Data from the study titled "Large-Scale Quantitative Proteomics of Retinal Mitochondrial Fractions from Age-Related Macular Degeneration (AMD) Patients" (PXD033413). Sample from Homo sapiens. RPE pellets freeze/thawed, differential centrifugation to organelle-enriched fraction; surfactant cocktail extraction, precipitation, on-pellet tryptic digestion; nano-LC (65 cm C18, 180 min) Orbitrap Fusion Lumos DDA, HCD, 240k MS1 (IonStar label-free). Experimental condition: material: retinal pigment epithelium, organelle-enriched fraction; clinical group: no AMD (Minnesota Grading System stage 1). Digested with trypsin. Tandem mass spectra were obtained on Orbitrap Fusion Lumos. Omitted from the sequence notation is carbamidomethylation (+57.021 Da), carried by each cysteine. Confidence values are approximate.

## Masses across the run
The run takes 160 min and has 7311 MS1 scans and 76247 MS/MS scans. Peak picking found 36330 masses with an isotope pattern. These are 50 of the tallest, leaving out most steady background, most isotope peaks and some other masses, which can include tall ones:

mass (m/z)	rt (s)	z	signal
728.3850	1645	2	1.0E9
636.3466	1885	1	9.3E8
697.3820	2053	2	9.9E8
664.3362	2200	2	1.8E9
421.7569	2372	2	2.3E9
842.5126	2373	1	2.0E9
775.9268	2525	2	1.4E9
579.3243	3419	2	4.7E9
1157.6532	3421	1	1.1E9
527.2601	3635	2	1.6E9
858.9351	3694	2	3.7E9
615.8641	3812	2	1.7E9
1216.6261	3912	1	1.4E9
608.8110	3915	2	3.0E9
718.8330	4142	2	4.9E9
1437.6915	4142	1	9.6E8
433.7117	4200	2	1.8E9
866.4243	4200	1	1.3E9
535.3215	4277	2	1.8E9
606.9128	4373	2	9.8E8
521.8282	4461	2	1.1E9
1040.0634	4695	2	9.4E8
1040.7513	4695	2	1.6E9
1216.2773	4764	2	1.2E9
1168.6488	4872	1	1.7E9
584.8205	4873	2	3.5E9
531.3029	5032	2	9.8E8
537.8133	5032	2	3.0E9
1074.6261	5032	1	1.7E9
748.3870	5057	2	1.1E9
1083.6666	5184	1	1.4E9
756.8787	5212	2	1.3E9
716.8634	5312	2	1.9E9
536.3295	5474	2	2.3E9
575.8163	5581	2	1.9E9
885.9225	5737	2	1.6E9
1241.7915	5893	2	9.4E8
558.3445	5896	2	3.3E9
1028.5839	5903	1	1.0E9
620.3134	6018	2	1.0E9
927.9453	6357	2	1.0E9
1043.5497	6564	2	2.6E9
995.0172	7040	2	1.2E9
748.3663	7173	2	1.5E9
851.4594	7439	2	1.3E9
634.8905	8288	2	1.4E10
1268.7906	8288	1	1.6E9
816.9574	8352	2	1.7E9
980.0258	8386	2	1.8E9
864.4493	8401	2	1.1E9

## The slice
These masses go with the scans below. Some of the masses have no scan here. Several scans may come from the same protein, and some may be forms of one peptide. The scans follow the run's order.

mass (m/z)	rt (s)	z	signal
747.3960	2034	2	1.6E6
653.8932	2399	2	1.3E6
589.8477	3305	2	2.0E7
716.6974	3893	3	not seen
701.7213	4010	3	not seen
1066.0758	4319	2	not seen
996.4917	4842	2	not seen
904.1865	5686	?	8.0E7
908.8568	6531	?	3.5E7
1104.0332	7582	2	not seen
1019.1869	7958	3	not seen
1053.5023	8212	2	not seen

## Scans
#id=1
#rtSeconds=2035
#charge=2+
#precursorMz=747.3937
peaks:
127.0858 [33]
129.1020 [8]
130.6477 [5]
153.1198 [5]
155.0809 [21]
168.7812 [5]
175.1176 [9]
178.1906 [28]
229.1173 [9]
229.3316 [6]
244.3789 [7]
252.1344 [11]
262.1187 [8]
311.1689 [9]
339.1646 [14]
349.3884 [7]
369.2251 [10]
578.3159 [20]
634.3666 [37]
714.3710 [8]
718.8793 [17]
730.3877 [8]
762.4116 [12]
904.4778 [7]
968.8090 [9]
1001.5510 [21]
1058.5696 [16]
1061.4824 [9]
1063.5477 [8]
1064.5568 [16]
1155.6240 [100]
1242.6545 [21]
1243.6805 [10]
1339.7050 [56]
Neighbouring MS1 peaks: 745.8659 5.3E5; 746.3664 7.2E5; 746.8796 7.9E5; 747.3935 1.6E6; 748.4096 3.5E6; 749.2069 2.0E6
Match: GPPSPGPAAQPPAPPR [secure]
Protein: Selenoprotein N (SELENON, Q9NZV5)
Ions assigned: y12 at 1155.6240; y14 at 1339.7050; y6 at 634.3666; a2 at 127.0858; y10 at 1001.5510; y13 at 1242.6545; b2 at 155.0809; y12++ at 578.3159; y15++ at 718.8793; y11 at 1058.5696; b4 at 339.1646; b3 at 252.1344; y3 at 369.2251; y1 at 175.1176; a4 at 311.1689

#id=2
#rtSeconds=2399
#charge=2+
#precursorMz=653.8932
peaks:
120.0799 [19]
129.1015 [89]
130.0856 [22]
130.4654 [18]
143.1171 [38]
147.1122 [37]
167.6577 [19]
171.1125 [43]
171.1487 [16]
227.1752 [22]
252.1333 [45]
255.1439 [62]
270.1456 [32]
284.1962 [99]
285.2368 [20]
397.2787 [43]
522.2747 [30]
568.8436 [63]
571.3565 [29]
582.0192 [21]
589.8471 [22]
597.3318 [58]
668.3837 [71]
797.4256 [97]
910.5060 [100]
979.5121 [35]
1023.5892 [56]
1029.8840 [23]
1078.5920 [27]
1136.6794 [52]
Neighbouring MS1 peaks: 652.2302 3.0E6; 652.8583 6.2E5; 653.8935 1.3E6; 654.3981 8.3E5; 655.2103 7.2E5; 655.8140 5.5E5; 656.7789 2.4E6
Match: AVLLLEHVERK [secure]
Protein: Long-chain-fatty-acid--CoA ligase 6 (ACSL6, Q9UKU0)
Ions assigned: y7 at 910.5060; b3 at 284.1962; y6 at 797.4256; y1-H2O at 129.1015; y5 at 668.3837; y9++ at 568.8436; y8 at 1023.5892; y9 at 1136.6794; b2 at 171.1125; b4 at 397.2787; a2 at 143.1171; y1 at 147.1122; int(HVER) at 522.2747; int(LL) at 227.1752; y1-NH3 at 130.0856

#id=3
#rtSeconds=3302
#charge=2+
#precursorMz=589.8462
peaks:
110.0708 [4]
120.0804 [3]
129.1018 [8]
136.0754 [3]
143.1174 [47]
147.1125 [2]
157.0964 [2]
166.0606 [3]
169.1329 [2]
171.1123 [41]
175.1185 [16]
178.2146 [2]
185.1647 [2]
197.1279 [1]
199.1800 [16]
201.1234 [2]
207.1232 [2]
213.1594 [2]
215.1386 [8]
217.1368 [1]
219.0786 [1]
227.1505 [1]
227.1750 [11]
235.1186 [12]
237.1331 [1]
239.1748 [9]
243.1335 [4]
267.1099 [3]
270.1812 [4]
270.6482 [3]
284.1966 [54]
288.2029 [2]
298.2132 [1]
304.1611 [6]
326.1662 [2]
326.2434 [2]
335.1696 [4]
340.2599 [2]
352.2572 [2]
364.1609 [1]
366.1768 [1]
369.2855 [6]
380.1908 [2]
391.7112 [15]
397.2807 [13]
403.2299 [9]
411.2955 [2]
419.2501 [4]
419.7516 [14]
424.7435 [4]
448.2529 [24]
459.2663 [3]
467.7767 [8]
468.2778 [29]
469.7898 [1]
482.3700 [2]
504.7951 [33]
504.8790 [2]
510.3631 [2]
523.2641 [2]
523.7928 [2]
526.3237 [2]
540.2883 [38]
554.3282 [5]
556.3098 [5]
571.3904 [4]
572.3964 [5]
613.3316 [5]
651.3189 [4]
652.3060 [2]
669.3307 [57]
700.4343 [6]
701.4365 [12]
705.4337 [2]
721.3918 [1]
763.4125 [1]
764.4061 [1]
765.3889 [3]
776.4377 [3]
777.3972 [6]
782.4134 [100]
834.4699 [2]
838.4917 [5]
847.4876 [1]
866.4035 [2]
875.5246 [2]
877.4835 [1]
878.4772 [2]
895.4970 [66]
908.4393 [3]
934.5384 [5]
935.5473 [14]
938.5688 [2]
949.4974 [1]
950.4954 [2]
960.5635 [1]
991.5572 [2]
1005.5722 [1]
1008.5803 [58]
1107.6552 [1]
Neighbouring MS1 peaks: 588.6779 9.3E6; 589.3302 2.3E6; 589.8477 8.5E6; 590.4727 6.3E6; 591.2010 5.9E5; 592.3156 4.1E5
Compared with scan 2, this peptide measures about 128.09 Da lighter. Shared peaks include that scan's b2, b3 and b4. Shifted by that mass: scan 2's y5 to 540.2883 (y4 here), y6 to 669.3307 (y5 here), y7 to 782.4134 (y6 here), y8 to 895.4970 (y7 here), y9 to 1008.5803 (y8 here).
Match: AVLLLEHVER [secure]
Protein: Long-chain-fatty-acid--CoA ligase 6 (ACSL6, Q9UKU0)
Ions assigned: y6 at 782.4134; y7 at 895.4970; y8 at 1008.5803; y5 at 669.3307; b3 at 284.1966; a2 at 143.1174; b2 at 171.1123; y4 at 540.2883; y8++ at 504.7951; y7++ at 448.2529; int(LL-CO) at 199.1800; y1 at 175.1185; y6++ at 391.7112; b4 at 397.2807; int(LL) at 227.1750; y3 at 403.2299; int(LE-CO) at 215.1386; y2 at 304.1611; a4 at 369.2855; y9++ at 554.3282; int(LE) at 243.1335; imm. H at 110.0708; y5-H2O at 651.3189; y5++ at 335.1696; y6-NH3 at 765.3889; int(EH) at 267.1099; int(VLL) at 326.2434; y7-NH3 at 878.4772; int(VL) at 213.1594; b5 at 510.3631; int(VL-CO) at 185.1647; int(LLL) at 340.2599; a5 at 482.3700; y5-H2O++ at 326.1662; y4-NH3 at 523.2641; y8-NH3 at 991.5572; int(LEH) at 380.1908; y5-NH3 at 652.3060; y7-H2O at 877.4835; y9 at 1107.6552; int(HV) at 237.1331; int(EHV) at 366.1768; y6-H2O at 764.4061

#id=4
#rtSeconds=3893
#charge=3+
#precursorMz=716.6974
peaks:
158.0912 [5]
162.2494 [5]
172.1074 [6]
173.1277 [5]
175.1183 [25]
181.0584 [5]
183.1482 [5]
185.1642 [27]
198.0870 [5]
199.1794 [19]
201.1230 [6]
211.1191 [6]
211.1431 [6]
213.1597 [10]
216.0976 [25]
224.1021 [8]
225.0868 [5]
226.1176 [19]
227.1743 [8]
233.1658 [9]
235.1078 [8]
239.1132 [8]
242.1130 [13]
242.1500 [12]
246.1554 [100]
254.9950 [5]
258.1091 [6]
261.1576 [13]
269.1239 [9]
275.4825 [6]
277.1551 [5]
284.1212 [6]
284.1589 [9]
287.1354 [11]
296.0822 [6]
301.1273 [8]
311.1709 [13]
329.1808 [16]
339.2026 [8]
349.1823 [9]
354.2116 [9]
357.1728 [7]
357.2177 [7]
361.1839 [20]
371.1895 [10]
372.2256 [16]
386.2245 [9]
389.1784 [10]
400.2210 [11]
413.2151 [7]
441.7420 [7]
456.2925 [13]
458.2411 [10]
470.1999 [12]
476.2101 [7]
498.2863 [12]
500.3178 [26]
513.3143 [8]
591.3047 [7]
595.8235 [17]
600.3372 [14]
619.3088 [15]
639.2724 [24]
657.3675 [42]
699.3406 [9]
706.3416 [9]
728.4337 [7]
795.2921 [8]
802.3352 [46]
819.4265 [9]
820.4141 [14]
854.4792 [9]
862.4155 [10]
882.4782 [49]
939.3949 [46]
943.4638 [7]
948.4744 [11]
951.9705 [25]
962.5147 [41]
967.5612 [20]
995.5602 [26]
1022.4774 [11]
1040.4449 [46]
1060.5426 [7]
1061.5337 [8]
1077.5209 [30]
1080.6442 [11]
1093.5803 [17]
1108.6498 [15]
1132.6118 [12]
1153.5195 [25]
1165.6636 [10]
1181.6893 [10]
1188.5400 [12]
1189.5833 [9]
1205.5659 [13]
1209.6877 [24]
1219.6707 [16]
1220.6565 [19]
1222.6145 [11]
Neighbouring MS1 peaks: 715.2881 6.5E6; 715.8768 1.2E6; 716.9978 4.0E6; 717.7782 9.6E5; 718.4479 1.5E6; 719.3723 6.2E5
Match: RSVIGSGPQLLTHYYDDAR [secure]
Protein: Long-chain-fatty-acid--CoA ligase 6 (ACSL6, Q9UKU0)
Ions assigned: y2 at 246.1554; b9 at 882.4782; y6 at 802.3352; y8 at 1040.4449; y7 at 939.3949; b7 at 657.3675; int(VI-CO) at 185.1642; b10 at 995.5602; y9 at 1153.5195; y1 at 175.1183; b17++ at 951.9705; y5 at 639.2724; b12 at 1209.6877; a10 at 967.5612; y3 at 361.1839; int(PQ) at 226.1176; int(LL-CO) at 199.1794; b11 at 1108.6498; b4 at 456.2925; int(SGP) at 242.1130; b10++ at 498.2863; y7++ at 470.1999; int(QL) at 242.1500; a11 at 1080.6442; int(VI) at 213.1597; a9 at 854.4792; int(PQL) at 339.2026; int(LL) at 227.1743; int(HY) at 301.1273; int(TH) at 239.1132; b5 at 513.3143; int(SGP-H2O) at 224.1021; b9++ at 441.7420; y4 at 476.2101; b17-NH3++ at 943.4638; int(TH-CO) at 211.1191; b3++ at 172.1074; y1-NH3 at 158.0912

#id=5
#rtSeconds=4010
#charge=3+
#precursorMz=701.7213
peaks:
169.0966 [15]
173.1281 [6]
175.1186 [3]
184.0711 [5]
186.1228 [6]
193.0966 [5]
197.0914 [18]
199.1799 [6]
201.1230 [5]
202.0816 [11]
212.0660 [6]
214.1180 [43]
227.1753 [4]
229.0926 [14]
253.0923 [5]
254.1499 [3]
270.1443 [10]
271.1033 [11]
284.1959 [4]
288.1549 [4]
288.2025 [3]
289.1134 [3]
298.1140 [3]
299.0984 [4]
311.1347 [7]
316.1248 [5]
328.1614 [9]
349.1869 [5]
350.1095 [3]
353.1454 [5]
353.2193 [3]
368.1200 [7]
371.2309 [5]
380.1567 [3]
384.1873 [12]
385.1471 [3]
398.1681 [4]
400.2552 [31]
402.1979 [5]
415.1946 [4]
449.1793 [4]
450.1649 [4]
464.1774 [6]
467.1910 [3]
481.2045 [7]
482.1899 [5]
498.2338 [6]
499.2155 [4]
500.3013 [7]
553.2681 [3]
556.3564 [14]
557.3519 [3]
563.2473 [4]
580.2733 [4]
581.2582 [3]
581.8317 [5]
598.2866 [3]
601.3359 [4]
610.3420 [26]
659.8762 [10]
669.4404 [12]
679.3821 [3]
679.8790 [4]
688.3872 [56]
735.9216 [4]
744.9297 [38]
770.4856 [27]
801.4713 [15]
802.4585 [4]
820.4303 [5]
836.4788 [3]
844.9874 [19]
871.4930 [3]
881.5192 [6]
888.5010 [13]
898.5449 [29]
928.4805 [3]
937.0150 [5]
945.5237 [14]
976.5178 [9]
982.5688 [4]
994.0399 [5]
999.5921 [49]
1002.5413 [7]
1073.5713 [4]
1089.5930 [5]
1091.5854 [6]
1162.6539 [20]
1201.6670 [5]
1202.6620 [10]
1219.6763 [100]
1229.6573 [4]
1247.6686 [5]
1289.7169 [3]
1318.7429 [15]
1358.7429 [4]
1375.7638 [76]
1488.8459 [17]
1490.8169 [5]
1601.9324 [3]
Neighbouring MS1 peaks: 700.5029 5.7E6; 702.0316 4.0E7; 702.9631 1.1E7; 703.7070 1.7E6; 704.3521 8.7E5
Match: VNNSSLIGVGYTQTLRPGVK [secure]
Protein: Non-selective voltage-gated ion channel VDAC2 (VDAC2, P45880)
Ions assigned: y11 at 1219.6763; y13 at 1375.7638; y13++ at 688.3872; y9 at 999.5921; b2 at 214.1180; y14++ at 744.9297; y4 at 400.2552; y8 at 898.5449; y7 at 770.4856; y11++ at 610.3420; y10 at 1162.6539; y16++ at 844.9874; b2-NH3 at 197.0914; y14 at 1488.8459; y12 at 1318.7429; y15++ at 801.4713; y18++ at 945.5237; y5 at 556.3564; int(NN) at 229.0926; y17++ at 888.5010; y6 at 669.4404; int(NS) at 202.0816; int(NSS-H2O) at 271.1033; y12++ at 659.8762; int(SSL-H2O) at 270.1443; b3 at 328.1614; y9++ at 500.3013; b3-NH3 at 311.1347; y19++ at 1002.5413; a2 at 186.1228; int(SL-CO) at 173.1281; y8-NH3 at 881.5192; int(LI-CO) at 199.1799; int(NSSL) at 402.1979; y11-H2O at 1201.6670; int(SL) at 201.1230; int(NNS) at 316.1248; y18-NH3++ at 937.0150; int(NS-H2O) at 184.0711; y10++ at 581.8317; int(SLIG) at 371.2309; y19-NH3++ at 994.0399; y13-NH3 at 1358.7429; b4 at 415.1946; y11-H2O++ at 601.3359; y9-NH3 at 982.5688; y13-NH3++ at 679.8790; int(LIG) at 284.1959; int(SSL) at 288.1549; b4-NH3 at 398.1681; y14-H2O++ at 735.9216; int(LI) at 227.1753; y15 at 1601.9324; int(NNS-H2O) at 298.1140; y13-H2O++ at 679.3821; y16-NH3++ at 836.4788; int(NSS) at 289.1134; b6-NH3 at 598.2866; int(PGV) at 254.1499

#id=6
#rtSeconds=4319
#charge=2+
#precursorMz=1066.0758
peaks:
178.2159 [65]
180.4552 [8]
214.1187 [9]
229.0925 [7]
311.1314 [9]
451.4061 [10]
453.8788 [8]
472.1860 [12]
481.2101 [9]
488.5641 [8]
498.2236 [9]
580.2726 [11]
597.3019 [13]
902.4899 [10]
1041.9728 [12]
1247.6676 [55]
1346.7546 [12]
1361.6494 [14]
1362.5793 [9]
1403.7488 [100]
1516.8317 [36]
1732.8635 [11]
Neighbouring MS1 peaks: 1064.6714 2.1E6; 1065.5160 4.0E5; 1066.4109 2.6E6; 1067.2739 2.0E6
Match: VNNSSLIGVGYT(fo)QTLRPGVK [outside chance]; VNNSSLIGVGYTQT(fo)LRPGVK [outside chance]
Protein: Non-selective voltage-gated ion channel VDAC2 (VDAC2, P45880), if the peptide is right
Ions assigned, assuming the first: y13 at 1403.7488; y11 at 1247.6676; y14 at 1516.8317; b13 at 1361.6494; b6-H2O at 597.3019; y12 at 1346.7546; y17++ at 902.4899; b2 at 214.1187; b3-NH3 at 311.1314; int(NN) at 229.0925

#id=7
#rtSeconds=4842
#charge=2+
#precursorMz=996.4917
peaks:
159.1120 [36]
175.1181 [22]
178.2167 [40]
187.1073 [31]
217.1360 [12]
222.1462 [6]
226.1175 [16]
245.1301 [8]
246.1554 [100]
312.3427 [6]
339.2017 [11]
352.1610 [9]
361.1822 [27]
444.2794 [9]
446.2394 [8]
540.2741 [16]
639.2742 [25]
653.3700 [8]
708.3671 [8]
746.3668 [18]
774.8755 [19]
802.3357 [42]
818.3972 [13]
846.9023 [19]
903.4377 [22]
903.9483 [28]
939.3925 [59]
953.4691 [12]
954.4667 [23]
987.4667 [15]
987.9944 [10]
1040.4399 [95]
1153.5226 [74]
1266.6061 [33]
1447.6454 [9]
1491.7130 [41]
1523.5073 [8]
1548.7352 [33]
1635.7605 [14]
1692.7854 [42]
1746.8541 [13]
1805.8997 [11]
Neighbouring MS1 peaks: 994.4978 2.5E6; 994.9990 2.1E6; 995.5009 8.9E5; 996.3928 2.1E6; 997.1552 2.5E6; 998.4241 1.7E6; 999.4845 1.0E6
Compared with scan 4, this peptide measures about 156.10 Da lighter. The peaks in common include scan 4's y1, y2, y3, y5, y6, y7, y8 and y9.
Match: SVIGSGPQLLTHYYDDAR [secure]
Protein: Long-chain-fatty-acid--CoA ligase 6 (ACSL6, Q9UKU0)
Ions assigned: y2 at 246.1554; y8 at 1040.4399; y9 at 1153.5226; y7 at 939.3925; y6 at 802.3357; y15 at 1692.7854; y12 at 1491.7130; a2 at 159.1120; y13 at 1548.7352; y10 at 1266.6061; b2 at 187.1073; y3 at 361.1822; y5 at 639.2742; y16++ at 903.4377; y1 at 175.1181; y15++ at 846.9023; y13++ at 774.8755; y12++ at 746.3668; int(PQ) at 226.1175; y14 at 1635.7605; b16 at 1746.8541; y14++ at 818.3972; b4-H2O at 339.2017; y16 at 1805.8997; precursor-NH3++ at 987.9944; b8-H2O at 708.3671

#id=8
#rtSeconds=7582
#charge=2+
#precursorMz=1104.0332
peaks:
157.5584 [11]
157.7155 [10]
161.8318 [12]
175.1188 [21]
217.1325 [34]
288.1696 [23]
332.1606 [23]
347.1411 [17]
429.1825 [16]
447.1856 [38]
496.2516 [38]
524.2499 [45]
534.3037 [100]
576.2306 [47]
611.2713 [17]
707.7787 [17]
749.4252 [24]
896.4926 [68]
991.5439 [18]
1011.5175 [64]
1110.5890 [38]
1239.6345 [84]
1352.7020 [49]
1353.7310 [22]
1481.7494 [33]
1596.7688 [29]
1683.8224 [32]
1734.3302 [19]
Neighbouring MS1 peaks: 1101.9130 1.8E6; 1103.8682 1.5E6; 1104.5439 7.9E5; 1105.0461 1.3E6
Match: (pyro)-QPAPFSDEIEVDFSKPYVR [secure]
Protein: Choline-phosphate cytidylyltransferase A (PCYT1A, P49585)
Ions assigned: y4 at 534.3037; y10 at 1239.6345; y7 at 896.4926; y8 at 1011.5175; y11 at 1352.7020; b5 at 524.2499; y9 at 1110.5890; int(PFSD) at 447.1856; a5 at 496.2516; y12 at 1481.7494; y14 at 1683.8224; y13 at 1596.7688; y6 at 749.4252; int(PFS) at 332.1606; y1 at 175.1188; b6 at 611.2713

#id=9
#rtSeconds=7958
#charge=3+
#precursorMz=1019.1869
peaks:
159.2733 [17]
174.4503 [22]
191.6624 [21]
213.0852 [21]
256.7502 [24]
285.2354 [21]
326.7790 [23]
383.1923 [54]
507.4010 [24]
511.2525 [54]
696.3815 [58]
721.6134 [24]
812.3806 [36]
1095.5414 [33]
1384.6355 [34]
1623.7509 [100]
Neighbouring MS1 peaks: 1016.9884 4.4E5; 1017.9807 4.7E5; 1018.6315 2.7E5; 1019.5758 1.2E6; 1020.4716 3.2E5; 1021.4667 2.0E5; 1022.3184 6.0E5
Match: PDLGGAIPLGDSLLLPAACESGGPTPSLSHR [uncertain]
Protein: HCLS1-binding protein 3 (HS1BP3, Q53T59), if the peptide is right
Ions assigned: y16 at 1623.7509; y6 at 696.3815; b6 at 511.2525; b4 at 383.1923; y16++ at 812.3806; y13 at 1384.6355; y11 at 1095.5414; b2 at 213.0852

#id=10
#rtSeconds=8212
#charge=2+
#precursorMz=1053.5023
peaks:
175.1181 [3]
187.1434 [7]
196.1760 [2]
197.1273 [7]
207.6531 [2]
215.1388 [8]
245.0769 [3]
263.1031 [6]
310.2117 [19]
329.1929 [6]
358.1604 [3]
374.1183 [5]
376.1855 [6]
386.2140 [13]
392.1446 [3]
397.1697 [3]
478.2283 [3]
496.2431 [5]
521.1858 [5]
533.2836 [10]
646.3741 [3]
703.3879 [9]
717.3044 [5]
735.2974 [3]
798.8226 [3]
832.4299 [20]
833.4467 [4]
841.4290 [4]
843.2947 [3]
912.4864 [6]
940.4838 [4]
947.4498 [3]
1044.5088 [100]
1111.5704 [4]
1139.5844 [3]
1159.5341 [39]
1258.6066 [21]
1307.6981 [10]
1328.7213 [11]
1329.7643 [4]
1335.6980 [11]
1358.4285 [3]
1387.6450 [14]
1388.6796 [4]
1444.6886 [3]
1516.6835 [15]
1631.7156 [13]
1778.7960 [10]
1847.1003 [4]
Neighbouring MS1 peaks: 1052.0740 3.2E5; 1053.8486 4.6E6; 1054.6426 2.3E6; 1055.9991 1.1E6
Match: LTIFDEEVDPDEGLFGPGR [secure]
Protein: HCLS1-binding protein 3 (HS1BP3, Q53T59)
Ions assigned: y10 at 1044.5088; y12 at 1258.6066; y8 at 832.4299; b3-H2O at 310.2117; y14 at 1516.6835; y13 at 1387.6450; y15 at 1631.7156; y4 at 386.2140; y16 at 1778.7960; y5 at 533.2836; y7 at 703.3879; b2 at 215.1388; b2-H2O at 197.1273; a2 at 187.1434; int(IFD) at 376.1855; y3 at 329.1929; int(FD) at 263.1031; int(DEE) at 374.1183; int(FDEE) at 521.1858; y9 at 947.4498; int(DE) at 245.0769; int(FDE) at 392.1446; y1 at 175.1181; int(EEV) at 358.1604

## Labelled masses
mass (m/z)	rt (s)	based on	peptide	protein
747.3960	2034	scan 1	GPPSPGPAAQPPAPPR	SELENON
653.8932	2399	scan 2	AVLLLEHVERK	ACSL6
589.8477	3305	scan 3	AVLLLEHVER	ACSL6
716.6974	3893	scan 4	RSVIGSGPQLLTHYYDDAR	ACSL6
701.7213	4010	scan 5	VNNSSLIGVGYTQTLRPGVK	VDAC2
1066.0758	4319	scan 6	VNNSSLIGVGYT(fo)QTLRPGVK (only a guess)	VDAC2, if the peptide is right
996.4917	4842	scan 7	SVIGSGPQLLTHYYDDAR	ACSL6
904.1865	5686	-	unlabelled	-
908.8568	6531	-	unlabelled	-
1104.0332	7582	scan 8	(pyro)-QPAPFSDEIEVDFSKPYVR	PCYT1A
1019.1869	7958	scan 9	PDLGGAIPLGDSLLLPAACESGGPTPSLSHR (uncertain)	HS1BP3, if the peptide is right
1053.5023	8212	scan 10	LTIFDEEVDPDEGLFGPGR	HS1BP3

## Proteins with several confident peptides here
- Scans 2, 3, 4 and 7: 4 peptides of Long-chain-fatty-acid--CoA ligase 6 (ACSL6, Q9UKU0). These scans cover residues 72-90 and 206-216 of its 697 residues.